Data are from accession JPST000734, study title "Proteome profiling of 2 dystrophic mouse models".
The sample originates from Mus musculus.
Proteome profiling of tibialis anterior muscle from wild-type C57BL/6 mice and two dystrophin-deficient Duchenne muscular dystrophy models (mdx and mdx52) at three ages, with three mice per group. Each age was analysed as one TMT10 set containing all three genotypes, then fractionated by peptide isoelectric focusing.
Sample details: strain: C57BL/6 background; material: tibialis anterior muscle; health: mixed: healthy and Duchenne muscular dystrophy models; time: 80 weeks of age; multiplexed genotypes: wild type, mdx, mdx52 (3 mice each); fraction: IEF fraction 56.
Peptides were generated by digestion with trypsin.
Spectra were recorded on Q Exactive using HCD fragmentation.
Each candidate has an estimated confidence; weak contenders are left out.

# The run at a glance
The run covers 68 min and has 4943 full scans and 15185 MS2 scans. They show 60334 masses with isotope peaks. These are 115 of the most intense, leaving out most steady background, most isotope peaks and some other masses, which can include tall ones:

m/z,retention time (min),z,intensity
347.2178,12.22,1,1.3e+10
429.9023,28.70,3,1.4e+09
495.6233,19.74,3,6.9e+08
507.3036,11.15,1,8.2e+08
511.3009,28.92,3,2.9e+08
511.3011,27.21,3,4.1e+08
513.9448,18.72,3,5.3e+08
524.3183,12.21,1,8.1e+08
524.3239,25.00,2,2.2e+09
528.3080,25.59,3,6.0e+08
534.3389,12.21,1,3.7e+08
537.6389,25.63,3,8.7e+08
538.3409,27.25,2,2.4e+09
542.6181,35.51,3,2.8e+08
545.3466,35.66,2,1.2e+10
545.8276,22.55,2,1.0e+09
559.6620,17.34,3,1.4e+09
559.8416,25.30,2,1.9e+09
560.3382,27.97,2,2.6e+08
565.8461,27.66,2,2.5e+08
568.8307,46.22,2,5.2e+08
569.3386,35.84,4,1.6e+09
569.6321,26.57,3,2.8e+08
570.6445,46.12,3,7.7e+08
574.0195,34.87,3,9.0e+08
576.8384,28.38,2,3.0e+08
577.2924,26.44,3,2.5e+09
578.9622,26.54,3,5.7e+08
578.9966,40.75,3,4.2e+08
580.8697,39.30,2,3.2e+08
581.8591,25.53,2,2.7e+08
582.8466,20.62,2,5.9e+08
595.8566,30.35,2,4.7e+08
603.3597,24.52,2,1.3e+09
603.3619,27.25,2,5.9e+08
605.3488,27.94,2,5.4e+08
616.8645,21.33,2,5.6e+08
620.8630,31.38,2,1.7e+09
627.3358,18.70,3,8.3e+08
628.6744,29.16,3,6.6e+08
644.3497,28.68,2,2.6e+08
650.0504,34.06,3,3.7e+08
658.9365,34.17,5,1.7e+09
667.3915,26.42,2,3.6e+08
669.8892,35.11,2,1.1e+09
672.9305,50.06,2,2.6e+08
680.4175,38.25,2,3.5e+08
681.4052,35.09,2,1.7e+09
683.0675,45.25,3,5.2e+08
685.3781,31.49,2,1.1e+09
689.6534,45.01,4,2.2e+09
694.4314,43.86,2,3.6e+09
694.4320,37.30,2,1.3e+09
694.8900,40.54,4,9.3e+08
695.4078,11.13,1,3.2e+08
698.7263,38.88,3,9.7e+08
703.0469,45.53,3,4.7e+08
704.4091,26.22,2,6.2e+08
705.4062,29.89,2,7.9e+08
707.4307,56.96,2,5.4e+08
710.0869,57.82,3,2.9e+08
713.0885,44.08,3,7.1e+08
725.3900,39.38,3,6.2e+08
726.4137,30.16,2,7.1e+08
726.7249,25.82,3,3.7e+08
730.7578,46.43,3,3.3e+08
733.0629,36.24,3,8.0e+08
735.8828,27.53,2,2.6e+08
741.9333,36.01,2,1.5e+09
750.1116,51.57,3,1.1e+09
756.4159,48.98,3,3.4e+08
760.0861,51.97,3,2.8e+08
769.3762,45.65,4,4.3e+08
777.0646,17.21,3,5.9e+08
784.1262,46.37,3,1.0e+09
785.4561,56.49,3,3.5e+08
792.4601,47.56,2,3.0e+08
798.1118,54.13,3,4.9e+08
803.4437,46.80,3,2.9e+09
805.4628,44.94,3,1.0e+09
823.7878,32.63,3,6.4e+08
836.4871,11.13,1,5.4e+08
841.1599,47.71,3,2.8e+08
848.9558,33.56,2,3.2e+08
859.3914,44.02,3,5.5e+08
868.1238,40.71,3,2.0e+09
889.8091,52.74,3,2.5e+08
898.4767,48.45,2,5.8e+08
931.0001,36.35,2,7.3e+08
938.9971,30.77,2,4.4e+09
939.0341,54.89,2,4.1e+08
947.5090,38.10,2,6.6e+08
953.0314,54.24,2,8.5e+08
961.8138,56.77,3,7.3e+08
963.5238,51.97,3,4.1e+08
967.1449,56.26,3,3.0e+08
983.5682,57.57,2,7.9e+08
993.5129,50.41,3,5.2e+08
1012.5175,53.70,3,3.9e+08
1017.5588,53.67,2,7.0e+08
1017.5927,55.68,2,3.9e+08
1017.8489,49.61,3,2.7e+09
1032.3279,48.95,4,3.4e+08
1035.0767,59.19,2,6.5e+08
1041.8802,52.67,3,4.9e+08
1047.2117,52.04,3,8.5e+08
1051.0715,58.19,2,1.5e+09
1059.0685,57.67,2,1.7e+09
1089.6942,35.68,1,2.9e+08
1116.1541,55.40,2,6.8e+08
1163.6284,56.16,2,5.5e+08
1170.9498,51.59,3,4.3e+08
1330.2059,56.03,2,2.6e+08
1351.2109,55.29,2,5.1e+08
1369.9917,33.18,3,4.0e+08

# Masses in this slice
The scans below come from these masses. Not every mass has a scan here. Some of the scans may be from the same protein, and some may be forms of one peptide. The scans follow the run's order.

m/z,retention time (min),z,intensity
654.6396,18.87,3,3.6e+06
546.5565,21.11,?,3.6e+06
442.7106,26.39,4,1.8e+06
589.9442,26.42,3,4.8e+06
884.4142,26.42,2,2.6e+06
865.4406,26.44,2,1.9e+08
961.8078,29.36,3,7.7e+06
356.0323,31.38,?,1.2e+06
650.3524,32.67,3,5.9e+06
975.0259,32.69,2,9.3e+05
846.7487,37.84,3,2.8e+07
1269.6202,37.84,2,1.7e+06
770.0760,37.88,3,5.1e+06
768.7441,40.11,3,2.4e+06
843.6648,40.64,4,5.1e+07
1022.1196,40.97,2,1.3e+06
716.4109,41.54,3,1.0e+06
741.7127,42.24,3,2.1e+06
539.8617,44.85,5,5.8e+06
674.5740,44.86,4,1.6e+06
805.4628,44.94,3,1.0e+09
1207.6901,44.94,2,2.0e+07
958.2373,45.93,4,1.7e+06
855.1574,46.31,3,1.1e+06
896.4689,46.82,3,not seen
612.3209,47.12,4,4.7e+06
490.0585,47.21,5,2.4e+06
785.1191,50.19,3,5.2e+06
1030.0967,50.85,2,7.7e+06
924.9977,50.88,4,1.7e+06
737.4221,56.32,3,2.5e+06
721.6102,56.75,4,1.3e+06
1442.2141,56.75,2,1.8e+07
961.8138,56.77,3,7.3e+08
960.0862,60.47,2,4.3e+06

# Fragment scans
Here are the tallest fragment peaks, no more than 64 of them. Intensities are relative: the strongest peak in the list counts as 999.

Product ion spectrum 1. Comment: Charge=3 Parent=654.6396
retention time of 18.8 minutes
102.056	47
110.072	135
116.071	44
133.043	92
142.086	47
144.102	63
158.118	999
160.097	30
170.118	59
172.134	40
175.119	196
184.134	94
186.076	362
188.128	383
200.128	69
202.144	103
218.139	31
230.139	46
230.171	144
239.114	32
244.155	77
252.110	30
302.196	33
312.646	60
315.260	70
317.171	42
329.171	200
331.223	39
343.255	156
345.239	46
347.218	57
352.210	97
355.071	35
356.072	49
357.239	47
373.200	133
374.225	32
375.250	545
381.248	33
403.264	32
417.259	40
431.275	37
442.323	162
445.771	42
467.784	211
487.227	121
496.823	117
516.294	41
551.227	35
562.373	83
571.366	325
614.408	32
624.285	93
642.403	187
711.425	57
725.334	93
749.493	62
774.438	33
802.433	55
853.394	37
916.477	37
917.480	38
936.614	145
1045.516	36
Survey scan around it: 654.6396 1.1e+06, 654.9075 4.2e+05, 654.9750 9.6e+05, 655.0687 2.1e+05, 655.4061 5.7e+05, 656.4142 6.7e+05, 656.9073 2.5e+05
Fragment ions:
y_1 +R	175.12
y_4 +NM[Oxidation]D	551.23
b_1 +[TMT6plex]-L	343.26
b_2 +V	442.32
b_3 +E	571.37
b_4 +A	642.40
b_5 +C[Carbamidomethyl]	802.43
b_6 +N	916.48
b_7 +E	1045.52
y_4-CH4SO	487.23
y_5-CH4SO	624.29
y_6-CH4SO	725.33
y_7-CH4SO	853.39
a_1	315.26
a_4	614.41
a_5	774.44
imm(E)	102.06
imm(H)	110.07
imm(C(cam))	133.04
whole tag	230.17
b_6+i	917.48
Hits:
#1 [TMT6plex]-LVEAC[Carbamidomethyl]NEQTHNM[Oxidation]DR, probability 99%
Protein: Myotubularin-related protein 9 (Mtmr9, Q9Z2D0)

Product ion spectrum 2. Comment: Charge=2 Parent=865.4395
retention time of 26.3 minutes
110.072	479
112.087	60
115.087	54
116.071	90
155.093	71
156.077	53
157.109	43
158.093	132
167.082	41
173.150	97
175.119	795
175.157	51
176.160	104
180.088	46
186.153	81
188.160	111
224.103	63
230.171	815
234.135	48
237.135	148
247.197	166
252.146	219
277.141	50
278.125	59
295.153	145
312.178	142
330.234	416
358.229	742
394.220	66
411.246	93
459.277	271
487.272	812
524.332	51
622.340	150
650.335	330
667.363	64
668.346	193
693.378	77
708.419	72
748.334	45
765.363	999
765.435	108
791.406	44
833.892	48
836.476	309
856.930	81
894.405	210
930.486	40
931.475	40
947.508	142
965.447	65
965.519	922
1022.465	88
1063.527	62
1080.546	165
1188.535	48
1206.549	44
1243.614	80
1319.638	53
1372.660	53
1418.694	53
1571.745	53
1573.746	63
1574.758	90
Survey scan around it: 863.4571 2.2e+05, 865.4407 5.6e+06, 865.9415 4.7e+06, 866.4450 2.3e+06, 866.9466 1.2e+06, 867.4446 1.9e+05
Fragment ions:
y_1 +R	175.12
y_2 +H	312.18
y_3 +V	411.25
y_4 +I	524.33
y_6 +PS	708.42
y_7 +G	765.44
y_8 +A	836.48
y_9 +E	965.52
y_10 +D	1080.55
y_11 +Y	1243.61
y_12 +E	1372.66
b_1 +[TMT6plex]-Q	358.23
b_2 +E	487.27
b_3 +Y	650.34
b_4 +D	765.36
b_5 +E	894.41
b_6 +A	965.45
b_7 +G	1022.47
b_9 +PS	1206.55
b_10 +I	1319.64
b_11 +V	1418.69
y_1-H2O	157.11
y_1-NH3	158.09
y_2-NH3	295.15
y_3-NH3	394.22
y_9-H2O	947.51
y_10-NH3	1063.53
b_4-NH3	748.33
b_9-H2O	1188.54
a_1	330.23
a_2	459.28
a_3	622.34
precursor-NH3²⁺	856.93
int VH	237.14
imm(H)	110.07
imm(R-NH3)	112.09
whole tag	230.17
Hits:
#1 [TMT6plex]-QEYDEAGPSIVHR, probability 99%
Protein: Actin, alpha skeletal muscle (Acta1, P68134) (or a close relative)

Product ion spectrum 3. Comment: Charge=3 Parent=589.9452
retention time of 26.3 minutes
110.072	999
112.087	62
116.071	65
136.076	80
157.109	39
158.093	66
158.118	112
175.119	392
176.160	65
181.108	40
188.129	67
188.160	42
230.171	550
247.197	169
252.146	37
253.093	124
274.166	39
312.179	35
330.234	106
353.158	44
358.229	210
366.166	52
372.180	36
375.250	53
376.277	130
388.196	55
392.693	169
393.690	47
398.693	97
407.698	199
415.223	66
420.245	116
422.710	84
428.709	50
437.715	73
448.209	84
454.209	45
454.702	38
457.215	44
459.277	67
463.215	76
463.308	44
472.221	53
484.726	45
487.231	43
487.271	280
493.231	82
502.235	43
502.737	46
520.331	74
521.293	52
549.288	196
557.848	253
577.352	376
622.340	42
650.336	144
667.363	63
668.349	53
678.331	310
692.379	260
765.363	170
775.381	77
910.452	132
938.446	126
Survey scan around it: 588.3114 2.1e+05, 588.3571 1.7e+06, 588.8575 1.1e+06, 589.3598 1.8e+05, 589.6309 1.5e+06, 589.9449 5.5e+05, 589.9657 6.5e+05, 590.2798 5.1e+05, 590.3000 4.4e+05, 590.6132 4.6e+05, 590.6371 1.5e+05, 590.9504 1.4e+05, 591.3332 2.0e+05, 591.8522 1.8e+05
Compared with scan 2, this peptide measures about 37.95 Da heavier. Recurring here: that scan's b_1, b_2, b_3, b_4, y_1 and y_2.
Fragment ions:
y_1 +R	175.12
y_2 +H	312.18
y_9²⁺	502.24
b_1 +[TMT6plex]-Q	358.23
b_2 +E	487.27
b_3 +Y	650.34
b_4 +D	765.36
y_1-H2O	157.11
y_1-NH3	158.09
y_9-H2O²⁺	493.23
a_1	330.23
a_2	459.28
a_3	622.34
imm(H)	110.07
imm(R-NH3)	112.09
imm(Y)	136.08
whole tag	230.17
y_9²⁺+i	502.74
Hits:
#1 [TMT6plex]-QEYDEAGPSIVHR with a calcium ion in place of two protons (+37.947 Da) (unlocalised), probability 90%
Protein: Actin, alpha skeletal muscle (Acta1, P68134) (or a close relative)

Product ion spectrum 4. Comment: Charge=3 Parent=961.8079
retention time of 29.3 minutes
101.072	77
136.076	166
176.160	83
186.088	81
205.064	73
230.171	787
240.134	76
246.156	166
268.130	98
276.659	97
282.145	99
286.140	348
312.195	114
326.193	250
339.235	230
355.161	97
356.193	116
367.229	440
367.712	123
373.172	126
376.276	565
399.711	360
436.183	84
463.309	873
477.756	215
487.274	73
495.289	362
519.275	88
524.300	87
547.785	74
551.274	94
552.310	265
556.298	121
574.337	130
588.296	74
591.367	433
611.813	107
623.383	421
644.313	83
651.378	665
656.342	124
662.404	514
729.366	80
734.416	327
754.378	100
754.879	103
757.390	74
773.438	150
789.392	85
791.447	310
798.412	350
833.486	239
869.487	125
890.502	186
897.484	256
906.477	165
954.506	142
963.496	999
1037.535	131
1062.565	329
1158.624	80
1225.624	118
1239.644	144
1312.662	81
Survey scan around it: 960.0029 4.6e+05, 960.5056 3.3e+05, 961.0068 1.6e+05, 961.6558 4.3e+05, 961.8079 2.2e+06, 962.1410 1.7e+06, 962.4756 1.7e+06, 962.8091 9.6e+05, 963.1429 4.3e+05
Fragment ions:
y_1 +K[TMT6plex]	376.28
y_2 +S	463.31
y_3 +Q	591.37
y_4 +A	662.40
y_5 +E	791.45
y_6 +D	906.48
y_7 +G	963.50
y_8 +V	1062.57
y_9 +Y	1225.62
y_10 +S	1312.66
y_3-NH3	574.34
y_5-H2O	773.44
imm(Q)	101.07
imm(Y)	136.08
whole tag	230.17
Hits:
#1 [Acetyl]-HQGVM[Oxidation]VGM[Oxidation]GQK[TMT6plex]DSYVGDEAQSK[TMT6plex], probability 90%
Protein: Actin, alpha skeletal muscle (Acta1, P68134) (or a close relative)

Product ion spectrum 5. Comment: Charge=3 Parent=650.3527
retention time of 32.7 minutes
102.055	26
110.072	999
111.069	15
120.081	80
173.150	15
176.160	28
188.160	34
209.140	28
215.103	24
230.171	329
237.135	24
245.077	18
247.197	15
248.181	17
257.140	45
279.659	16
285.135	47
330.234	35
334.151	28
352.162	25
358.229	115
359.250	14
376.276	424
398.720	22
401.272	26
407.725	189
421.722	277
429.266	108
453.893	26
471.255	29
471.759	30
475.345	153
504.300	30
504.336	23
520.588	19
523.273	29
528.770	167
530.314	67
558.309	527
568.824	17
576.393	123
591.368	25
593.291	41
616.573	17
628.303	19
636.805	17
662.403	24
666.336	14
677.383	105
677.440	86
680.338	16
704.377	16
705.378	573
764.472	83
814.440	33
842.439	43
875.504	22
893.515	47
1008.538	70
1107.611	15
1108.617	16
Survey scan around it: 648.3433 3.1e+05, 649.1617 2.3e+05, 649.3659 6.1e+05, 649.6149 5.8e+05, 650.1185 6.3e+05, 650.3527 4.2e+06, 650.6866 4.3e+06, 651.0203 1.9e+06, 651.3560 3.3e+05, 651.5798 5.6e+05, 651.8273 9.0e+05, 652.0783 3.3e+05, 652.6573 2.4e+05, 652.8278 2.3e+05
Fragment ions:
y_1 +K[TMT6plex]	376.28
y_2 +V	475.35
y_3 +T	576.39
y_4 +T	677.44
y_5 +S	764.47
y_6 +E	893.52
y_7 +D	1008.54
y_8 +V	1107.61
b_1 +[TMT6plex]-Q	358.23
b_2 +A	429.27
b_3 +E	558.31
b_4 +F	705.38
b_5 +H	842.44
b_5²⁺	421.72
b_6²⁺ +V	471.26
b_7²⁺ +D	528.77
b_8²⁺ +E	593.29
b_9²⁺ +S	636.81
y_1-NH3	359.25
y_6-H2O	875.50
a_1	330.23
a_2	401.27
a_3	530.31
a_4	677.38
a_5	814.44
int HV-CO	209.14
int VD	215.10
int HV	237.14
int DE	245.08
int FH-CO	257.14
int FH	285.14
int HVD	352.16
imm(E)	102.06
imm(H)	110.07
imm(F)	120.08
whole tag	230.17
b_6²⁺+i	471.76
y_8+i	1108.62
Hits:
#1 [TMT6plex]-QAEFHVDESTTVK[TMT6plex], probability 99%
Protein: Alpha-1-antitrypsin 1-5 (Serpina1e, Q00898)

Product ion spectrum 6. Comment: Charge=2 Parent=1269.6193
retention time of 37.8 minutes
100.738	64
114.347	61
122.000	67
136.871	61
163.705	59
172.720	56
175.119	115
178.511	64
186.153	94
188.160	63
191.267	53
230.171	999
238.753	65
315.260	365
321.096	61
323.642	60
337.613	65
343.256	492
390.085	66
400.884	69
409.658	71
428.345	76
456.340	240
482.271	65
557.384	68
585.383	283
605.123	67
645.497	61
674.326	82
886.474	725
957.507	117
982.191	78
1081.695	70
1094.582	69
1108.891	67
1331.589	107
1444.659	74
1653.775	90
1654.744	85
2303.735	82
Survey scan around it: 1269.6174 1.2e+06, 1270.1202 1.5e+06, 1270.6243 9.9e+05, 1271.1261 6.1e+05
Fragment ions:
y_1 +R	175.12
y_13	1331.59
y_14 +L	1444.66
b_1 +[TMT6plex]-L	343.26
b_2 +L	456.34
b_3 +E	585.38
b_6 +GED	886.47
b_7 +A	957.51
a_1	315.26
a_2	428.35
a_3	557.38
whole tag	230.17
Hits:
#1 [TMT6plex]-LLEGEDAHLSSSQFSSGSQSSR, probability 90%
Protein: Keratin, type I cytoskeletal 14 (KRT14, P02533, Homo sapiens) (or a close relative), a common contaminant

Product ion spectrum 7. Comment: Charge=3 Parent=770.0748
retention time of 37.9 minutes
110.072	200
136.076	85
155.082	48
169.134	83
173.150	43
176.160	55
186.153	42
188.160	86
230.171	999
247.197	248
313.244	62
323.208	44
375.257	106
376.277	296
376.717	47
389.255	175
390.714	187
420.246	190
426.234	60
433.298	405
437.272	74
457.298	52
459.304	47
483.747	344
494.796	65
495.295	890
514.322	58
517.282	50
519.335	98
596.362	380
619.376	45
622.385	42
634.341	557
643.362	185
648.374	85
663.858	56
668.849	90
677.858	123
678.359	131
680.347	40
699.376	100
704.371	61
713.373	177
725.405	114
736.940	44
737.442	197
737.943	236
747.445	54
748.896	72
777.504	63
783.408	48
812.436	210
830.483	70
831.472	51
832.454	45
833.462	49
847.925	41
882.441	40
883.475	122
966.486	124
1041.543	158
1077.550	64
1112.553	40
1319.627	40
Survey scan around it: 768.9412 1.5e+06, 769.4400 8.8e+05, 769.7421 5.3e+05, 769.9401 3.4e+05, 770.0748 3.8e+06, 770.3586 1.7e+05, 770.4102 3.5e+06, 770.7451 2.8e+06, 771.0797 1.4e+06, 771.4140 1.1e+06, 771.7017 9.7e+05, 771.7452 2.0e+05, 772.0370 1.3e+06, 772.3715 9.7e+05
Fragment ions:
y_1 +K[TMT6plex]	376.28
y_2 +G	433.30
y_3 +Y	596.36
y_4 +E	725.41
y_5 +S	812.44
y_6 +A	883.48
y_8 +SA	1041.54
y_10 +YD	1319.63
b_1 +[TMT6plex]-W[Trp->Kynurenin]	420.25
b_2 +K[TMT6plex]	777.50
b_2²⁺	389.26
b_4²⁺ +PD	495.30
b_6²⁺ +YD	634.34
b_7²⁺ +S	677.86
b_8²⁺ +A	713.37
b_9²⁺ +A	748.90
b_7-H2O²⁺	668.85
b_8-H2O²⁺	704.37
b_10-H2O²⁺	783.41
b_11-H2O²⁺	847.93
imm(Y)	136.08
whole tag	230.17
b_7²⁺+i	678.36
Hits:
#1 [TMT6plex]-W[Trp->Kynurenin]K[TMT6plex]PDYDSAASEYGK[TMT6plex], probability 90%
Protein: Gamma-soluble NSF attachment protein (Napg, Q9CWZ7)

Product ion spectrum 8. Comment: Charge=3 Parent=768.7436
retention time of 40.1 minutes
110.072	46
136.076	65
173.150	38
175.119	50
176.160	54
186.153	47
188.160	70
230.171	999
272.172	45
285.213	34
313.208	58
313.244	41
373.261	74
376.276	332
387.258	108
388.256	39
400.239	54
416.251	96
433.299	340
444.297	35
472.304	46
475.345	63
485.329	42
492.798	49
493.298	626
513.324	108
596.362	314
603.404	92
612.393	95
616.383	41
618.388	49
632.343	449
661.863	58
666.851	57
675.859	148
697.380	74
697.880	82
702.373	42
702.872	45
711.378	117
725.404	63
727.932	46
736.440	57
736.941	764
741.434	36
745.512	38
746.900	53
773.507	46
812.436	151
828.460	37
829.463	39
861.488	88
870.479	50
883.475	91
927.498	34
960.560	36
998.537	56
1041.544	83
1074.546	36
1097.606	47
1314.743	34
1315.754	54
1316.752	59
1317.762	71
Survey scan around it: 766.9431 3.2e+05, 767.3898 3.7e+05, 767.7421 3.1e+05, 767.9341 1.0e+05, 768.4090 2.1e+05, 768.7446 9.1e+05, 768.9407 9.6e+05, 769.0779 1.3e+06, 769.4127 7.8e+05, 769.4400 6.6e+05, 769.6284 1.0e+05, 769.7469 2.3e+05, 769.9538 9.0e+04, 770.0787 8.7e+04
Relative to scan 7, the neutral mass is about 3.99 Da lighter. Recurring here: scan 7's y_1, y_2, y_3, y_4, y_5, y_6 and y_8. Shifted by that mass, divided by the ion's charge: scan 7's b_1 to 416.25, b_2 to 773.51, b_2²⁺ to 387.26, b_4²⁺ to 493.30, b_6²⁺ to 632.34.
Fragment ions:
y_1 +K[TMT6plex]	376.28
y_2 +G	433.30
y_3 +Y	596.36
y_4 +E	725.40
y_5 +S	812.44
y_6 +A	883.48
y_8 +SA	1041.54
b_1 +[TMT6plex]-W	416.25
b_2 +K[TMT6plex]	773.51
b_2²⁺	387.26
b_4²⁺ +PD	493.30
b_6²⁺ +YD	632.34
b_7²⁺ +S	675.86
b_8²⁺ +A	711.38
b_9²⁺ +A	746.90
b_7-H2O²⁺	666.85
b_8-H2O²⁺	702.37
a_1	388.26
a_2	745.51
imm(Y)	136.08
whole tag	230.17
b_8-H2O²⁺+i	702.87
Hits:
#1 [TMT6plex]-WK[TMT6plex]PDYDSAASEYGK[TMT6plex], probability 99%
Protein: Gamma-soluble NSF attachment protein (Napg, Q9CWZ7)

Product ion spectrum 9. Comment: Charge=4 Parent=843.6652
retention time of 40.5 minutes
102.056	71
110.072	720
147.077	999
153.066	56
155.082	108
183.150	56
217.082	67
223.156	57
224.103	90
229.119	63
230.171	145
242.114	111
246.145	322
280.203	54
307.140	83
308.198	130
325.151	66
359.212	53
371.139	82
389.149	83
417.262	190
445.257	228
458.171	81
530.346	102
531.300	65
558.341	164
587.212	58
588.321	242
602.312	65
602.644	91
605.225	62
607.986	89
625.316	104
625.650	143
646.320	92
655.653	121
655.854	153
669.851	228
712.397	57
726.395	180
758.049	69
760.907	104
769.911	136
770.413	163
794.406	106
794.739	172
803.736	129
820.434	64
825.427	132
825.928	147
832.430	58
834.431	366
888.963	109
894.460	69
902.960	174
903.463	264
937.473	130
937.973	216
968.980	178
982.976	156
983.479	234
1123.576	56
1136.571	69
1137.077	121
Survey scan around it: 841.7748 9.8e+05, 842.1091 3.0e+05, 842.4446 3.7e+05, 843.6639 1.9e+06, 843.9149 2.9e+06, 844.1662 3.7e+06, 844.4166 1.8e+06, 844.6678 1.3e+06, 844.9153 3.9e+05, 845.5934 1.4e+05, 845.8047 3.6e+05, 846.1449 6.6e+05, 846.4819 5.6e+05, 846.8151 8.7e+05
Fragment ions:
y_1 +Q	147.08
y_2 +V	246.15
b_1 +[TMT6plex]-E	359.21
b_5²⁺	531.30
b_6²⁺ +N	588.32
b_7²⁺ +Y	669.85
b_8²⁺ +L	726.40
b_9²⁺ +S	769.91
b_10²⁺ +E	834.43
b_11²⁺ +H	902.96
b_11³⁺	602.31
b_12²⁺ +C[Carbamidomethyl]	982.98
b_12³⁺	655.65
b_15²⁺ +PPL	1136.57
b_15³⁺	758.05
b_16³⁺ +H	803.74
y_2-NH3	229.12
b_9-H2O²⁺	760.91
b_10-H2O²⁺	825.43
int SE	217.08
int PPL	308.20
int P[Oxidation]GSM	389.15
int PPLH	445.26
int PPLHI	558.34
int P[Oxidation]GSMSE	605.23
imm(E)	102.06
imm(H)	110.07
whole tag	230.17
b_11³⁺+i	602.64
b_9²⁺+i	770.41
b_10-H2O²⁺+i	825.93
b_11²⁺+i	903.46
b_12²⁺+i	983.48
b_15²⁺+i	1137.08
Hits:
#1 [TMT6plex]-ESEK[TMT6plex]ENYLSEHC[Carbamidomethyl]PPLHIP[Oxidation]GSMSEVQ, probability 65%
#2 [TMT6plex]-ESEK[TMT6plex]ENYLSEHC[Carbamidomethyl]PPLHIPGSM[Oxidation]SEVQ, probability 30%
The fragments leave the site open.
Protein: Troponin I, fast skeletal muscle (Tnni2, P13412)

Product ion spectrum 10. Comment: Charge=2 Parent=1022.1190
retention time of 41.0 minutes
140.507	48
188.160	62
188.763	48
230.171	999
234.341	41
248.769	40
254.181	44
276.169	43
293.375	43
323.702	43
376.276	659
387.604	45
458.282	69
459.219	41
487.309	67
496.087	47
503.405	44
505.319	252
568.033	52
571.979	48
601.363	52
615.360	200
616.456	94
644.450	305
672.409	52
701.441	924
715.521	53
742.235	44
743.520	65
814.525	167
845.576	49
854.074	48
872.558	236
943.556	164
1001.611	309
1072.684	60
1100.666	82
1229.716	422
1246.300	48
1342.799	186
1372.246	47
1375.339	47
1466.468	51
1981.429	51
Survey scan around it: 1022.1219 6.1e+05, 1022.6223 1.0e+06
Fragment ions:
y_1 +K[TMT6plex]	376.28
y_2 +E	505.32
y_4 +PV	701.44
y_5 +L	814.53
b_2 +[TMT6plex]-GK[TMT6plex]	644.45
b_3 +V	743.52
b_4 +E	872.56
b_5 +E	1001.61
b_6 +V	1100.67
b_7 +E	1229.72
b_7²⁺	615.36
b_8 +L	1342.80
y_2-H2O	487.31
a_2	616.46
a_3	715.52
a_6	1072.68
whole tag	230.17
Hits:
#1 [TMT6plex]-GK[TMT6plex]VEEVELPVEK[TMT6plex], probability 99%
Protein: Protein arginine N-methyltransferase 1 (Prmt1, Q9JIF0) (or a close relative)

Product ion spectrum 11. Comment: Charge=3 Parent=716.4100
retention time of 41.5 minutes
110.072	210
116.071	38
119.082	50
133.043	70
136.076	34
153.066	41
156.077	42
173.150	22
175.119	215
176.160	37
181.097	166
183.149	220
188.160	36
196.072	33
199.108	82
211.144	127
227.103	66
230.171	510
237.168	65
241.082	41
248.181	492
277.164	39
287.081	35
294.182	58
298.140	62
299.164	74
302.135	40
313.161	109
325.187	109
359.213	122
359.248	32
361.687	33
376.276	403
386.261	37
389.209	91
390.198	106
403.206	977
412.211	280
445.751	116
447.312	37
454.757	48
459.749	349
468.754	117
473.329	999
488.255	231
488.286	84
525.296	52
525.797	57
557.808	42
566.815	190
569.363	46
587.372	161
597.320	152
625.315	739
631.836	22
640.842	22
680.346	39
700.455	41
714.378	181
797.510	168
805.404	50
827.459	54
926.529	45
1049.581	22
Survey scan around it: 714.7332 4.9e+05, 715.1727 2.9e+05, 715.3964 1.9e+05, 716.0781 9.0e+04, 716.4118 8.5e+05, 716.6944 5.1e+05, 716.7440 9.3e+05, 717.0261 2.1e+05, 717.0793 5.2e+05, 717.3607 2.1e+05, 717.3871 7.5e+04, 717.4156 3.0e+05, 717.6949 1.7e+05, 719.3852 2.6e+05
Fragment ions:
y_1 +K[TMT6plex]	376.28
y_2 +P	473.33
y_2²⁺	237.17
y_3 +N	587.37
y_4 +L	700.46
y_5 +P	797.51
b_1 +[TMT6plex]-E	359.21
b_2 +E	488.26
b_3 +H	625.32
b_3²⁺	313.16
b_4²⁺ +P	361.69
b_5²⁺ +T	412.21
b_6²⁺ +L	468.75
b_7 +L	1049.58
b_7²⁺	525.30
y_1-NH3	359.25
y_3-H2O	569.36
b_5-H2O	805.40
b_5-H2O²⁺	403.21
b_6-H2O²⁺	459.75
b_8-H2O²⁺	566.82
a_3	597.32
int PT-H2O	181.10
int PL-CO	183.15
int PT	199.11
int PL	211.14
int EAP	298.14
int TEA	302.14
int PLN	325.19
imm(H)	110.07
whole tag	230.17
b_7²⁺+i	525.80
Hits:
#1 [TMT6plex]-EEHPTLLTEAPLNPK[TMT6plex], probability 99%
Protein: Actin, alpha skeletal muscle (Acta1, P68134) (or a close relative)

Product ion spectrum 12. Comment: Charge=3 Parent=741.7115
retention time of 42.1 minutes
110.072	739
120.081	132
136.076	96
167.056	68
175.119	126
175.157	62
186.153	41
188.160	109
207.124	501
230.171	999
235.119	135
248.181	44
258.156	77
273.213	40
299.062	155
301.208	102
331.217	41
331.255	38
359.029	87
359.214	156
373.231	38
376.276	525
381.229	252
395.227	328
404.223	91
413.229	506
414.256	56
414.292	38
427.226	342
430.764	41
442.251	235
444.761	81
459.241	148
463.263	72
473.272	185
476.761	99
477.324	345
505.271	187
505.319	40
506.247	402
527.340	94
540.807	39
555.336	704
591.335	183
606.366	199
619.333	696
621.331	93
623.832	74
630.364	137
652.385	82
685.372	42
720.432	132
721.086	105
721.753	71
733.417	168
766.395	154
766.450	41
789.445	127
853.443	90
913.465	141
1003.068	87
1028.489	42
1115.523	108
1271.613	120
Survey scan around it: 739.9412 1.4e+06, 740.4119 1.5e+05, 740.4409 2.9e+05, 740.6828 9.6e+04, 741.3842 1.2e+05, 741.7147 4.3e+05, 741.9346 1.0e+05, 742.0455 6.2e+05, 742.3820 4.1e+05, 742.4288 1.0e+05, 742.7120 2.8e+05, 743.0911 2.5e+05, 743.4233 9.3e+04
Fragment ions:
y_1 +K[TMT6plex]	376.28
y_2 +T	477.32
y_3 +E	606.37
y_4 +C[Carbamidomethyl]	766.40
y_5 +F	913.47
y_6 +D	1028.49
y_7 +S	1115.52
y_9 +GV	1271.61
b_1 +[TMT6plex]-E	359.21
b_2 +M[Oxidation]	506.25
b_3 +L	619.33
b_5 +PH	853.44
b_5²⁺	427.23
b_6²⁺ +V	476.76
b_7²⁺ +G	505.27
b_2-CH4SO	442.25
b_3-CH4SO	555.34
b_4-CH4SO	652.39
b_5-CH4SO	789.45
a_1	331.22
a_3	591.34
int PH-CO	207.12
int PH	235.12
imm(H)	110.07
imm(F)	120.08
whole tag	230.17
Hits:
#1 [TMT6plex]-EM[Oxidation]LPHVGVSDFC[Carbamidomethyl]ETK[TMT6plex], probability 99%
Protein: DNA-directed RNA polymerase II subunit RPB2 (Polr2b, Q8CFI7)

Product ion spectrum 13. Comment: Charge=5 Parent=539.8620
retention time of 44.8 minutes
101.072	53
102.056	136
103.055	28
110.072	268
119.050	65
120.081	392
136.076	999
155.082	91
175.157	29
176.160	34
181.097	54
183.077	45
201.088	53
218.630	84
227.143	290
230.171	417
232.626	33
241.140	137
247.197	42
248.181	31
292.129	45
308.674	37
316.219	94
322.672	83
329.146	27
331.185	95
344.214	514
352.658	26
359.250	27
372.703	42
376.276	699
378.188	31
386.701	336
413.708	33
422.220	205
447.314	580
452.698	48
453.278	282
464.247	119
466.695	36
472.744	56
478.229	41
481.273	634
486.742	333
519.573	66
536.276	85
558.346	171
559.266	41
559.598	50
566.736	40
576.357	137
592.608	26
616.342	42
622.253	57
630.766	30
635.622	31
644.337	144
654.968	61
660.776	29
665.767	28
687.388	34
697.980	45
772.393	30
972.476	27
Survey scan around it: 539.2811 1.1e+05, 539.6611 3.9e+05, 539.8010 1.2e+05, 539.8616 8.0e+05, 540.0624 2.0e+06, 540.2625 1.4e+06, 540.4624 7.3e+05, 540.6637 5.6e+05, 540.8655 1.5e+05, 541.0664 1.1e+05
Fragment ions:
y_1 +K[TMT6plex]	376.28
y_2 +A	447.31
y_3 +E	576.36
b_1 +[TMT6plex]-N	344.21
b_2 +H	481.27
b_2²⁺	241.14
b_3 +Y	644.34
b_3²⁺	322.67
b_4 +Q	772.39
b_4²⁺	386.70
b_5²⁺ +A	422.22
b_6 +E	972.48
b_6²⁺	486.74
b_7²⁺ +V	536.28
y_1-NH3	359.25
y_3-H2O	558.35
b_2-NH3	464.25
b_2-NH3²⁺	232.63
b_4-NH3²⁺	378.19
b_5-NH3²⁺	413.71
b_6-NH3²⁺	478.23
a_1	316.22
a_2	453.28
a_3	616.34
int AE-H2O	183.08
int AE	201.09
int YQ	292.13
int QAE	329.15
imm(Q)	101.07
imm(E)	102.06
imm(H)	110.07
imm(F)	120.08
imm(Y)	136.08
whole tag	230.17
Hits:
#1 [TMT6plex]-NHYQAEVFSVNFAESEEAK[TMT6plex], carrying a calcium ion in place of two protons (+37.947 Da) at an undetermined site, probability 90%
Protein: Alpha-1-antitrypsin 1-5 (Serpina1e, Q00898) (or a close relative)

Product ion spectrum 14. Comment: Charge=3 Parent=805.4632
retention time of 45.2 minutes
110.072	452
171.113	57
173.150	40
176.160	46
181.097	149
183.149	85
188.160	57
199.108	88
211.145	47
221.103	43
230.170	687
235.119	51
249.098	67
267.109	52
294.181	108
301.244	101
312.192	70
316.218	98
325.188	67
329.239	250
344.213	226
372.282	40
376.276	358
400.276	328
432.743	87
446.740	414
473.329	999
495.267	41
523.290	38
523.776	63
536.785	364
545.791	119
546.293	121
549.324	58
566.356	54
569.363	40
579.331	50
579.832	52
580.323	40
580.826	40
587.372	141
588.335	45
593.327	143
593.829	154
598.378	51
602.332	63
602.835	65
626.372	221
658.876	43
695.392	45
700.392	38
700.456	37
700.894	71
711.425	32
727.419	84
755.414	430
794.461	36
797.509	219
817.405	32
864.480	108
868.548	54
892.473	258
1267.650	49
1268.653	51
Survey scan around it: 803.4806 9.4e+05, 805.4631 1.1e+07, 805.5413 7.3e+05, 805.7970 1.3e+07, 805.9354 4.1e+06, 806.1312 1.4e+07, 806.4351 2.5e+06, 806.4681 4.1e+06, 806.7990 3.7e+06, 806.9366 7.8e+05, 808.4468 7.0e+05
Relative to scan 11, this peptide measures about 267.16 Da heavier. Shared peaks include that scan's y_1, y_2, y_3, y_4 and y_5. Shifted by that mass, divided by the ion's charge: that scan's b_1 to 626.37 (b_4 here), b_2 to 755.41 (b_5 here), b_3 to 892.47 (b_6 here), b_3²⁺ to 446.74 (b_6²⁺ here), b_4²⁺ to 495.27 (b_7²⁺ here).
Fragment ions:
y_1 +K[TMT6plex]	376.28
y_2 +P	473.33
y_3 +N	587.37
y_4 +L	700.46
y_5 +P	797.51
y_6 +A	868.55
b_1 +[TMT6plex]-V	329.24
b_2 +A	400.28
b_4 +PE	626.37
b_5 +E	755.41
b_6 +H	892.47
b_6²⁺	446.74
b_7²⁺ +P	495.27
b_8²⁺ +T	545.79
b_9²⁺ +L	602.33
b_10²⁺ +L	658.88
y_3-H2O	569.36
b_8-H2O²⁺	536.79
b_9-H2O²⁺	593.33
b_11-H2O²⁺	700.39
a_1	301.24
a_2	372.28
a_4	598.38
a_5	727.42
a_6	864.48
int PT-CO	171.11
int PT-H2O	181.10
int PL-CO	183.15
int PT	199.11
int PL	211.15
int HP	235.12
int EH-H2O	249.10
int EH	267.11
int PTL-H2O	294.18
int PTL	312.19
int PLN	325.19
imm(H)	110.07
whole tag	230.17
b_8²⁺+i	546.29
b_9-H2O²⁺+i	593.83
b_9²⁺+i	602.84
Hits:
#1 [TMT6plex]-VAPEEHPTLLTEAPLNPK[TMT6plex], probability 99%
Protein: Actin, alpha skeletal muscle (Acta1, P68134) (or a close relative)

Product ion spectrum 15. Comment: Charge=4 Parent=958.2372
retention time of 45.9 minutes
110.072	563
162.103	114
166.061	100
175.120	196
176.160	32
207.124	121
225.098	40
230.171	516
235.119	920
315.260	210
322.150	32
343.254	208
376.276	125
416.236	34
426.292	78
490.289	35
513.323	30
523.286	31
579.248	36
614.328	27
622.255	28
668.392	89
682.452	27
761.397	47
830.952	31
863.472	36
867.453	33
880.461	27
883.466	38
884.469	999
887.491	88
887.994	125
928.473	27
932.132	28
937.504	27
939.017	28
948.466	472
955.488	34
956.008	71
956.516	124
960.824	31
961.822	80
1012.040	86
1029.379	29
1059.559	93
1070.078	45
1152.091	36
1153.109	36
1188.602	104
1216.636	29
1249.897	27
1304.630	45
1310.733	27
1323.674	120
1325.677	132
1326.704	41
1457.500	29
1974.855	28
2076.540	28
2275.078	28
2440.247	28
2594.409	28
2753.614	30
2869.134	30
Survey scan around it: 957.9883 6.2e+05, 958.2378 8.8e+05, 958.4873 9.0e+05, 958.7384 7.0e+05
Fragment ions:
y_1 +R	175.12
y_6	761.40
y_9 +AQV	1059.56
y_10 +E	1188.60
y_12²⁺ +K[TMT6plex]D	830.95
y_13²⁺ +L	887.49
y_14²⁺ +H	956.01
y_16²⁺ +VE	1070.08
y_20²⁺	1323.67
y_21³⁺ +H	928.47
y_22³⁺ +P	960.82
b_1 +[TMT6plex]-I	343.25
b_2 +M[Oxidation]	490.29
b_6	948.47
y_15-NH3²⁺	1012.04
b_2-CH4SO	426.29
b_4-CH4SO	668.39
b_6-CH4SO	884.47
a_1	315.26
int PHS	322.15
imm(H)	110.07
whole tag	230.17
y_13²⁺+i	887.99
y_14²⁺+i	956.52
Hits:
#1 [TMT6plex]-IM[Oxidation]QNTDPHSQEYVEHLK[TMT6plex]DEAQVC[Carbamidomethyl]AIIER with an M+2 precursor, probability 90%
Protein: Eukaryotic translation initiation factor 3 subunit C (Eif3c, Q8R1B4)

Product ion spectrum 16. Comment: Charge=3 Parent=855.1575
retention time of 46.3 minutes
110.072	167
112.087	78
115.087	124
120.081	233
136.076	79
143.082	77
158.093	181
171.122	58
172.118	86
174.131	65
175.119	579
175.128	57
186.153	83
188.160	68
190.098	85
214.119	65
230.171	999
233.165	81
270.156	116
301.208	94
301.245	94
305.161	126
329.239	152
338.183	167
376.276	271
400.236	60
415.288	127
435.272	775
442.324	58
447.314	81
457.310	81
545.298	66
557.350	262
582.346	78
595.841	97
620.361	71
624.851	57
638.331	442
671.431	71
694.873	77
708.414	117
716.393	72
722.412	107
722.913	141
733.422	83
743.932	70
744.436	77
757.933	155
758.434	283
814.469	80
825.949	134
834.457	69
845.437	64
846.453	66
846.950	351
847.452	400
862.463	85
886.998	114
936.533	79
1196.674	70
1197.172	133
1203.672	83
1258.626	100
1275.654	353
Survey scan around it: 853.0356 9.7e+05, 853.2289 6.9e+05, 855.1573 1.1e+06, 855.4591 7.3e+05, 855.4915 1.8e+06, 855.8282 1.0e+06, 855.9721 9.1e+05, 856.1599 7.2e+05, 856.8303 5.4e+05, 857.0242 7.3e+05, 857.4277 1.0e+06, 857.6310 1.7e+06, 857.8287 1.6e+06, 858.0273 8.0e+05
Fragment ions:
y_1 +K[TMT6plex]	376.28
b_1 +[TMT6plex]-V	329.24
b_2 +L	442.32
b_3 +D	557.35
b_9²⁺	595.84
b_14²⁺	814.47
a_1	301.25
imm(R-NH3)	112.09
whole tag	230.17
Hits:
#1 [TMT6plex]-VLDRPGPPEGPLAVSGVTSEK[TMT6plex], probability 40%
#2 something unlisted, probability 60%

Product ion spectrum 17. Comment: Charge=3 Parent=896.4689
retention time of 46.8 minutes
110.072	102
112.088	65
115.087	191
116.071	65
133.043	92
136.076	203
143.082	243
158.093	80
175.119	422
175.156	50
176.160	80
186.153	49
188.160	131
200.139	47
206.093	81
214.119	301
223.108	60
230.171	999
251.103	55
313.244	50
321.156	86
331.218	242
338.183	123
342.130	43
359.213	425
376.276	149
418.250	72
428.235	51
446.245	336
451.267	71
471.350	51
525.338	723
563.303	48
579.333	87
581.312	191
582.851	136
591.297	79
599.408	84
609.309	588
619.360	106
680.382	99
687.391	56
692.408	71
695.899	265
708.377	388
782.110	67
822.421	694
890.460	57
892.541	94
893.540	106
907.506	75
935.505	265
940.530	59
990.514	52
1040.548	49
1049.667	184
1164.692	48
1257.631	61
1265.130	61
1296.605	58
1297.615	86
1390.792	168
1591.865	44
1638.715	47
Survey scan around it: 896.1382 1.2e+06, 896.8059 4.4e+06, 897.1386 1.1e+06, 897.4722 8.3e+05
Fragment ions:
y_1 +R	175.12
y_2 +Y	338.18
y_3 +I	451.27
y_5 +LQ	692.41
y_6 +K[TMT6plex]	1049.67
y_6²⁺	525.34
y_7 +D	1164.69
y_7²⁺	582.85
y_9 +PE	1390.79
y_9²⁺	695.90
y_11 +SN	1591.87
b_1 +[TMT6plex]-E	359.21
b_2 +S	446.25
b_3 +Y	609.31
b_4 +V	708.38
b_5 +N	822.42
b_6 +L	935.51
b_9 +C[Carbamidomethyl]SN	1296.61
y_1-NH3	158.09
y_2-NH3	321.16
y_9-NH3²⁺	687.39
b_2-H2O	428.24
b_3-H2O	591.30
a_1	331.22
a_2	418.25
a_3	581.31
a_4	680.38
a_6	907.51
precursor-NH3³⁺	890.46
int VN	214.12
int SY-CO	223.11
int SY	251.10
int PED	342.13
int K[TMT6plex]L	471.35
int K[TMT6plex]LQ	599.41
int PEDK[TMT6plex]LQ	940.53
imm(R-NH3)	112.09
imm(C(cam))	133.04
imm(Y)	136.08
whole tag	230.17
b_9+i	1297.62
Hits:
#1 [TMT6plex]-ESYVNLC[Carbamidomethyl]SNPEDK[TMT6plex]LQIYR with an M+1 precursor, probability 80%
#2 [TMT6plex]-ESYVNLC[Carbamidomethyl]SN[Deamidated]PEDK[TMT6plex]LQIYR, probability 10%
The extra dalton could be deamidation or an isotope peak.
Protein: Cullin-5 (Cul5, Q9D5V5)

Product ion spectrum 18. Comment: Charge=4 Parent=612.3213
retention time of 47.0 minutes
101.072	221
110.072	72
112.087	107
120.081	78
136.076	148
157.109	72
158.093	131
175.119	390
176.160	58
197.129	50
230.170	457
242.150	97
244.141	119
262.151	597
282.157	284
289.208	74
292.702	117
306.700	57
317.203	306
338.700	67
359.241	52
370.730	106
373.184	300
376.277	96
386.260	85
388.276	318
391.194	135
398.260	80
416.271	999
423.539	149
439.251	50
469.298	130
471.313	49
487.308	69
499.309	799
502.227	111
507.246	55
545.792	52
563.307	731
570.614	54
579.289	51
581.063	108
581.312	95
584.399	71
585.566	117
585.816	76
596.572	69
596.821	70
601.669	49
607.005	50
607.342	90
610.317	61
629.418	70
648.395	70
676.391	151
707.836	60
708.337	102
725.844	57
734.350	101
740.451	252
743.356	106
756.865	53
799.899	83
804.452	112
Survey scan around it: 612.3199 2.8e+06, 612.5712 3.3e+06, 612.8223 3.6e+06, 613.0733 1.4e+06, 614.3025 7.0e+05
Fragment ions:
y_1 +R	175.12
y_2 +S	262.15
y_3 +E	391.19
y_5²⁺ +K[TMT6plex]E	439.25
y_7²⁺ +LE[Cation:Ca]	579.29
b_1 +[TMT6plex]-S	317.20
b_2 +V	416.27
b_3 +M[Oxidation]	563.31
b_4 +L	676.39
b_5 +Q	804.45
y_1-H2O	157.11
y_1-NH3	158.09
y_2-H2O	244.14
y_3-H2O	373.18
y_4-H2O	502.23
y_11-NH3²⁺	756.87
b_2-H2O	398.26
b_3-CH4SO	499.31
b_5-CH4SO	740.45
a_1	289.21
a_2	388.28
a_4	648.40
int LQ	242.15
int K[TMT6plex]E-H2O	469.30
int K[TMT6plex]E	487.31
imm(Q)	101.07
imm(R-NH3)	112.09
whole tag	230.17
Hits:
#1 [TMT6plex]-SVM[Oxidation]LQIAATELEK[TMT6plex]EESR plus a calcium ion in place of two protons (+37.947 Da), site not determined, probability 90%
Protein: Troponin I, fast skeletal muscle (Tnni2, P13412)

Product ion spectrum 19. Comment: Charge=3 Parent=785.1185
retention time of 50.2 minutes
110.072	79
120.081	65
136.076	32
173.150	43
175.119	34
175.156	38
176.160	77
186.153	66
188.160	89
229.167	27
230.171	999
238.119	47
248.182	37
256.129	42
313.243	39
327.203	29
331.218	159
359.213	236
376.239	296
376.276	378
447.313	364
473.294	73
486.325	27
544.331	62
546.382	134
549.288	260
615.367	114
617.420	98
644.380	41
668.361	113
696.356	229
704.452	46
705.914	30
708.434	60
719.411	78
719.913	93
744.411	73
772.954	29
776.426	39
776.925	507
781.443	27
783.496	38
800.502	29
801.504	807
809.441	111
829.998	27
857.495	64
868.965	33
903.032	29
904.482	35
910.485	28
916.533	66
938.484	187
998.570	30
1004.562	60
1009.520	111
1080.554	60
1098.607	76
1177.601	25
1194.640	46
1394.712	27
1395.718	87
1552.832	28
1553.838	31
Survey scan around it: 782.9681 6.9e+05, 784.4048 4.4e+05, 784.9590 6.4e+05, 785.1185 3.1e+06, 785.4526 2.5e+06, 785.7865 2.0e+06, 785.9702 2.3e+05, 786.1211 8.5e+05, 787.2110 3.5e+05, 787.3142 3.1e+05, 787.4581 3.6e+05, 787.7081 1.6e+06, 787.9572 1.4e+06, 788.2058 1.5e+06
Fragment ions:
y_1 +K[TMT6plex]	376.28
y_2 +A	447.31
y_3 +V	546.38
y_4 +A	617.42
y_5 +S	704.45
y_6 +P	801.50
y_7 +D	916.53
y_10²⁺ +AAK[TMT6plex]	708.43
y_11²⁺ +E	772.95
y_13²⁺ +FL	903.03
b_1 +[TMT6plex]-E	359.21
b_2 +W[Trp->Kynurenin]	549.29
b_3 +F	696.36
b_4 +L	809.44
b_5 +E	938.48
b_6 +A	1009.52
b_7 +A	1080.55
b_8²⁺ +K[TMT6plex]	719.41
b_9 +D	1552.83
b_9²⁺	776.93
b_11²⁺ +PS	868.97
b_12²⁺ +A	904.48
y_6-H2O	783.50
a_1	331.22
a_3	668.36
a_4	781.44
a_5	910.49
int PSA-H2O	238.12
int PSA	256.13
int K[TMT6plex]D	473.29
int AK[TMT6plex]D	544.33
int AAK[TMT6plex]D	615.37
imm(F)	120.08
whole tag	230.17
b_8²⁺+i	719.91
b_9+i	1553.84
Hits:
#1 [TMT6plex]-EW[Trp->Kynurenin]FLEAAK[TMT6plex]DPSAVAK[TMT6plex], probability 90%
Protein: Glucose-6-phosphate isomerase (Gpi, P06745)

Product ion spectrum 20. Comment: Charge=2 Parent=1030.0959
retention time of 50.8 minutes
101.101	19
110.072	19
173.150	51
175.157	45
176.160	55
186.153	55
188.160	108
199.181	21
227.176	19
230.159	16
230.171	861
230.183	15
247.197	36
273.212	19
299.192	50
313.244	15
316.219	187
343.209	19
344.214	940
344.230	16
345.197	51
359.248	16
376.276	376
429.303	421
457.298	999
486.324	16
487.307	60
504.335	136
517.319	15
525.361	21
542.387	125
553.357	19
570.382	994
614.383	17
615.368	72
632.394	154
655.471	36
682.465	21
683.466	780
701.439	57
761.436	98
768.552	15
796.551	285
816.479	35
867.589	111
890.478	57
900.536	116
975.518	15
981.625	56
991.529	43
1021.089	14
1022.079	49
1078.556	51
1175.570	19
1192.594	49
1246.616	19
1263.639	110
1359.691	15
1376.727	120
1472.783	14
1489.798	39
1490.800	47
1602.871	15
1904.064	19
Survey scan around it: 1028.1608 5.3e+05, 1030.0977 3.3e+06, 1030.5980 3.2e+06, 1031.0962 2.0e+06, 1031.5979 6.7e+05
Fragment ions:
y_1 +K[TMT6plex]	376.28
y_2 +Q	504.34
y_3 +Q	632.39
y_4 +E	761.44
y_5 +E	890.48
y_6 +T	991.53
y_7 +S	1078.56
y_8 +N	1192.59
y_9 +A	1263.64
y_10 +L	1376.73
y_11 +L	1489.80
b_1 +[TMT6plex]-N	344.21
b_2 +L	457.30
b_3 +L	570.38
b_4 +L	683.47
b_5 +L	796.55
b_6 +A	867.59
b_7 +N	981.63
y_1-NH3	359.25
y_2-H2O	486.32
y_2-NH3	487.31
y_3-H2O	614.38
y_3-NH3	615.37
y_8-NH3	1175.57
y_9-NH3	1246.62
y_10-NH3	1359.69
y_11-NH3	1472.78
b_3-NH3	553.36
a_1	316.22
a_2	429.30
a_3	542.39
a_4	655.47
a_5	768.55
precursor-H2O²⁺	1021.09
int LL-CO	199.18
int LL	227.18
whole tag	230.17
y_11+i	1490.80
Hits:
#1 [TMT6plex]-NLLLLANSTEEQQK[TMT6plex], probability 99%
Protein: Rho-associated protein kinase 2 (Rock2, P70336)

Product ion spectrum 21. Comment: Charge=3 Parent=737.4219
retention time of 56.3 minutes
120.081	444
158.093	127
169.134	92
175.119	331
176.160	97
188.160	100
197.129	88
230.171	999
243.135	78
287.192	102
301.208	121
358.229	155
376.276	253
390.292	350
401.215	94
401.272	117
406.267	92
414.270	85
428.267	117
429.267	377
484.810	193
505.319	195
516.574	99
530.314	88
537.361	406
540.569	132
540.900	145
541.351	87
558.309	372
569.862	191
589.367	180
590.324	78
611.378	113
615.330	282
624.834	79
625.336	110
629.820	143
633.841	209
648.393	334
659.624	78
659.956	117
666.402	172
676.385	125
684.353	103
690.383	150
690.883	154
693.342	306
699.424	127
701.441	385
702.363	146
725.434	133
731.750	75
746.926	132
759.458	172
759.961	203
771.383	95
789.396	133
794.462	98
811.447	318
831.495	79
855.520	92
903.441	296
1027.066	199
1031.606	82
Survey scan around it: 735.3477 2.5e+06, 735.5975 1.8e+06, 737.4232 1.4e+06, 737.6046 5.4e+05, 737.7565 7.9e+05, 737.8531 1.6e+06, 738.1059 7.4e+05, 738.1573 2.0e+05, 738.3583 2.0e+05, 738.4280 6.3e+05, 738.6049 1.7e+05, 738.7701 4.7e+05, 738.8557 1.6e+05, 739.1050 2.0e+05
Fragment ions:
y_1 +R	175.12
y_5	589.37
y_7 +LE	831.50
y_9 +SI	1031.61
y_11²⁺ +K[TMT6plex]E	759.46
b_1 +[TMT6plex]-G	287.19
b_5	693.34
b_7²⁺ +K[TMT6plex]E	590.32
b_8²⁺ +S	633.84
b_9²⁺ +I	690.38
b_10²⁺ +L	746.93
b_11²⁺ +E	811.45
y_1-NH3	158.09
b_8-H2O²⁺	624.83
a_2	406.27
precursor-NH3³⁺	731.75
imm(F)	120.08
whole tag	230.17
b_8-H2O²⁺+i	625.34
b_9²⁺+i	690.88
y_11²⁺+i	759.96
Hits:
#1 [TMT6plex]-GFGSDK[TMT6plex]ESILELITSR, probability 99%
Protein: Annexin A6 (Anxa6, P14824)

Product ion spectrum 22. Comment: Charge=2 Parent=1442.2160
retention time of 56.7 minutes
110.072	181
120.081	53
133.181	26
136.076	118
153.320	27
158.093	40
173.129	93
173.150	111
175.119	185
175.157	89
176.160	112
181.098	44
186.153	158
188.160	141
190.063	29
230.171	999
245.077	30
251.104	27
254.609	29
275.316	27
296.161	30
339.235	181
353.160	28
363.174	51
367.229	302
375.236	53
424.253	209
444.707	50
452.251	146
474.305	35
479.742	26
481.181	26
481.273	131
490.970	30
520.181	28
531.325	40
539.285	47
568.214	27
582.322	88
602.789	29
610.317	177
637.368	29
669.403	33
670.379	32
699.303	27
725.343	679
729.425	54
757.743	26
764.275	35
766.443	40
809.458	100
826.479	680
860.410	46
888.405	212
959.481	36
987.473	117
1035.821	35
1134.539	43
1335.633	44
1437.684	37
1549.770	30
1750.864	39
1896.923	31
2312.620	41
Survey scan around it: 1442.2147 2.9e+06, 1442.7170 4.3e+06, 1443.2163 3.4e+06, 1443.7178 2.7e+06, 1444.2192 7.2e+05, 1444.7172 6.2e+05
Fragment ions:
y_1 +R	175.12
y_3 +SL	375.24
y_4 +V	474.31
y_5 +G	531.33
y_7 +PT	729.43
y_8 +P	826.48
y_12	1335.63
y_14 +LT	1549.77
b_1 +[TMT6plex]-H	367.23
b_2 +G	424.25
b_3 +G	481.27
b_4 +E	610.32
b_5 +D	725.34
b_6 +Y	888.41
b_7 +V	987.47
b_8 +F	1134.54
y_1-NH3	158.09
y_8-NH3	809.46
b_14-H2O	1750.86
a_1	339.24
a_4	582.32
a_6	860.41
a_7	959.48
int ED	245.08
int PPT	296.16
int PPTGV	452.25
int PPTGVS	539.29
imm(H)	110.07
imm(F)	120.08
imm(Y)	136.08
whole tag	230.17
Hits:
#1 [TMT6plex]-HGGEDYVFSLLTGYC[Carbamidomethyl]EPPTGVSLR, probability 99%
Protein: Cytochrome c1, heme protein, mitochondrial (Cyc1, Q9D0M3)

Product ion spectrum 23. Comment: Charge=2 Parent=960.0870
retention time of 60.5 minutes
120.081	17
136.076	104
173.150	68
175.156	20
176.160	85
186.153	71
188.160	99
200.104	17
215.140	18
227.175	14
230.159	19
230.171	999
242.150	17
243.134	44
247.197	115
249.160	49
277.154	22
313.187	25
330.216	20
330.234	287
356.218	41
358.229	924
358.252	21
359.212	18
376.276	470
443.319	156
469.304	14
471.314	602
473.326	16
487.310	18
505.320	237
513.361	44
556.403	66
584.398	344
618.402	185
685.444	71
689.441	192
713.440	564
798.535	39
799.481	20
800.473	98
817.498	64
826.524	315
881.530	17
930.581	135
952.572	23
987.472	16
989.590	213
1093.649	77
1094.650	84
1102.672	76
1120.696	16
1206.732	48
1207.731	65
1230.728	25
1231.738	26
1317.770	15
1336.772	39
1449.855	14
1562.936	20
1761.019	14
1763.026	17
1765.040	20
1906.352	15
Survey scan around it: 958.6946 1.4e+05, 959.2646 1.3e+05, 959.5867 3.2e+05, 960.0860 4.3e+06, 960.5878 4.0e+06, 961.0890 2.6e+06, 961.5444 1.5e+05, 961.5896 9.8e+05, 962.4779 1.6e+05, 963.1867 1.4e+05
Fragment ions:
y_1 +K[TMT6plex]	376.28
y_2 +E	505.32
y_3 +L	618.40
y_4 +A	689.44
y_5 +Q	817.50
y_6 +L	930.58
y_7 +Y	1093.65
y_8 +L	1206.73
b_1 +[TMT6plex]-Q	358.23
b_2 +L	471.31
b_3 +L	584.40
b_4 +E	713.44
b_5 +L	826.52
b_6 +Y	989.59
b_7 +L	1102.67
b_8 +Q	1230.73
y_2-H2O	487.31
y_5-H2O	799.48
y_5-NH3	800.47
y_9-H2O	1317.77
a_1	330.23
a_2	443.32
a_3	556.40
a_4	685.44
a_5	798.54
int QA	200.10
int LE-CO	215.14
int LL	227.18
int LQ	242.15
int LE	243.13
int LY-CO	249.16
int LY	277.15
int LQA	313.19
int LLE	356.22
int LLEL	469.30
imm(Y)	136.08
whole tag	230.17
y_7+i	1094.65
y_8+i	1207.73
b_8+i	1231.74
Hits:
#1 [TMT6plex]-QLLELYLQALEK[TMT6plex], probability 99%
Protein: DNA fragmentation factor subunit alpha (Dffa, O54786)

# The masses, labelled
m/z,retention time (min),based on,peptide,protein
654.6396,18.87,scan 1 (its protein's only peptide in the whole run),[TMT6plex]-LVEAC[Carbamidomethyl]NEQTHNM[Oxidation]DR,Mtmr9 (rests on one peptide)
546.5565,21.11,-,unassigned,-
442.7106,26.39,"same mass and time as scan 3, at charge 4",[TMT6plex]-QEYDEAGPSIVHR + a calcium ion in place of two protons (+37.947 Da) (site open),Acta1 (or a close relative)
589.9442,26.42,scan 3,[TMT6plex]-QEYDEAGPSIVHR with a calcium ion in place of two protons (+37.947 Da) (unlocalised),Acta1 (or a close relative)
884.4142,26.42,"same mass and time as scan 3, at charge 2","[TMT6plex]-QEYDEAGPSIVHR and a calcium ion in place of two protons (+37.947 Da), position not fixed by the fragments",Acta1 (or a close relative)
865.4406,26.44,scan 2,[TMT6plex]-QEYDEAGPSIVHR,Acta1 (or a close relative)
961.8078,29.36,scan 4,[Acetyl]-HQGVM[Oxidation]VGM[Oxidation]GQK[TMT6plex]DSYVGDEAQSK[TMT6plex],Acta1 (or a close relative)
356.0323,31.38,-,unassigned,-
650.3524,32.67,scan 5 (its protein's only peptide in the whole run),[TMT6plex]-QAEFHVDESTTVK[TMT6plex],Serpina1e (rests on one peptide)
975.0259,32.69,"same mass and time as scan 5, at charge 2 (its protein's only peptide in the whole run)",[TMT6plex]-QAEFHVDESTTVK[TMT6plex],Serpina1e (rests on one peptide)
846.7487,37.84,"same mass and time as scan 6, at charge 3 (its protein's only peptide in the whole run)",[TMT6plex]-LLEGEDAHLSSSQFSSGSQSSR,"KRT14 of Homo sapiens (or a close relative), a contaminant (rests on one peptide)"
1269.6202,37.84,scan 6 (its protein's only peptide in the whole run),[TMT6plex]-LLEGEDAHLSSSQFSSGSQSSR,"KRT14 of Homo sapiens (or a close relative), a contaminant (rests on one peptide)"
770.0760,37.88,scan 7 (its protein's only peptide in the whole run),[TMT6plex]-W[Trp->Kynurenin]K[TMT6plex]PDYDSAASEYGK[TMT6plex],Napg (rests on one peptide)
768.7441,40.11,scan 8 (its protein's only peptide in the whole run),[TMT6plex]-WK[TMT6plex]PDYDSAASEYGK[TMT6plex],Napg (rests on one peptide)
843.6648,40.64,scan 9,[TMT6plex]-ESEK[TMT6plex]ENYLSEHC[Carbamidomethyl]PPLHIP[Oxidation]GSMSEVQ (site uncertain),Tnni2
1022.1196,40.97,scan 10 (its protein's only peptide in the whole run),[TMT6plex]-GK[TMT6plex]VEEVELPVEK[TMT6plex],Prmt1 (or a close relative) (rests on one peptide)
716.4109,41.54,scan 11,[TMT6plex]-EEHPTLLTEAPLNPK[TMT6plex],Acta1 (or a close relative)
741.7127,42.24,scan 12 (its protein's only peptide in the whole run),[TMT6plex]-EM[Oxidation]LPHVGVSDFC[Carbamidomethyl]ETK[TMT6plex],Polr2b (rests on one peptide)
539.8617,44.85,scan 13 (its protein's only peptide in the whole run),"[TMT6plex]-NHYQAEVFSVNFAESEEAK[TMT6plex], carrying a calcium ion in place of two protons (+37.947 Da) at an undetermined site",Serpina1e (or a close relative) (rests on one peptide)
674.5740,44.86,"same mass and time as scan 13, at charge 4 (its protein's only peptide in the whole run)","[TMT6plex]-NHYQAEVFSVNFAESEEAK[TMT6plex] and a calcium ion in place of two protons (+37.947 Da), position not fixed by the fragments",Serpina1e (or a close relative) (rests on one peptide)
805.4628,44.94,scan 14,[TMT6plex]-VAPEEHPTLLTEAPLNPK[TMT6plex],Acta1 (or a close relative)
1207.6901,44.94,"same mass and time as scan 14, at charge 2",[TMT6plex]-VAPEEHPTLLTEAPLNPK[TMT6plex],Acta1 (or a close relative)
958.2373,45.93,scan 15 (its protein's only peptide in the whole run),[TMT6plex]-IM[Oxidation]QNTDPHSQEYVEHLK[TMT6plex]DEAQVC[Carbamidomethyl]AIIER with an M+2 precursor,Eif3c (rests on one peptide)
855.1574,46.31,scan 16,[TMT6plex]-VLDRPGPPEGPLAVSGVTSEK[TMT6plex] (only a guess),-
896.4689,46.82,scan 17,[TMT6plex]-ESYVNLC[Carbamidomethyl]SNPEDK[TMT6plex]LQIYR with an M+1 precursor (uncertain),Cul5
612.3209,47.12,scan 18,[TMT6plex]-SVM[Oxidation]LQIAATELEK[TMT6plex]EESR with a calcium ion in place of two protons (+37.947 Da); the site is not settled,Tnni2
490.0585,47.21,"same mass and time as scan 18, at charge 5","[TMT6plex]-SVM[Oxidation]LQIAATELEK[TMT6plex]EESR and a calcium ion in place of two protons (+37.947 Da), position not fixed by the fragments",Tnni2
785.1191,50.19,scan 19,[TMT6plex]-EW[Trp->Kynurenin]FLEAAK[TMT6plex]DPSAVAK[TMT6plex],Gpi
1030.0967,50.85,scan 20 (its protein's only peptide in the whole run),[TMT6plex]-NLLLLANSTEEQQK[TMT6plex],Rock2 (rests on one peptide)
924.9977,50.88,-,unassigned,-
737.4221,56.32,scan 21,[TMT6plex]-GFGSDK[TMT6plex]ESILELITSR,Anxa6
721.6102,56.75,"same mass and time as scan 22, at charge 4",[TMT6plex]-HGGEDYVFSLLTGYC[Carbamidomethyl]EPPTGVSLR,Cyc1
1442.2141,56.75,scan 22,[TMT6plex]-HGGEDYVFSLLTGYC[Carbamidomethyl]EPPTGVSLR,Cyc1
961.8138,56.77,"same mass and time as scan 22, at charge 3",[TMT6plex]-HGGEDYVFSLLTGYC[Carbamidomethyl]EPPTGVSLR,Cyc1
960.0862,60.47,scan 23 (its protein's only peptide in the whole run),[TMT6plex]-QLLELYLQALEK[TMT6plex],Dffa (rests on one peptide)

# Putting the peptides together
- Scans 2, 3, 4, 11 and 14: 4 peptides of Actin, alpha skeletal muscle (Acta1, P68134). These scans cover residues 42-63, 98-115 and 362-374 of its 377 residues. Each could also come from a close relative.
- Scans 5 and 13: 2 peptides of Alpha-1-antitrypsin 1-5 (Serpina1e, Q00898). These scans cover residues 154-172 and 223-235 of its 413 residues. 1 of the peptides could also come from a close relative.
- Scans 9 and 18: 2 peptides of Troponin I, fast skeletal muscle (Tnni2, P13412). These scans cover residues 20-36 and 38-62 of its 182 residues.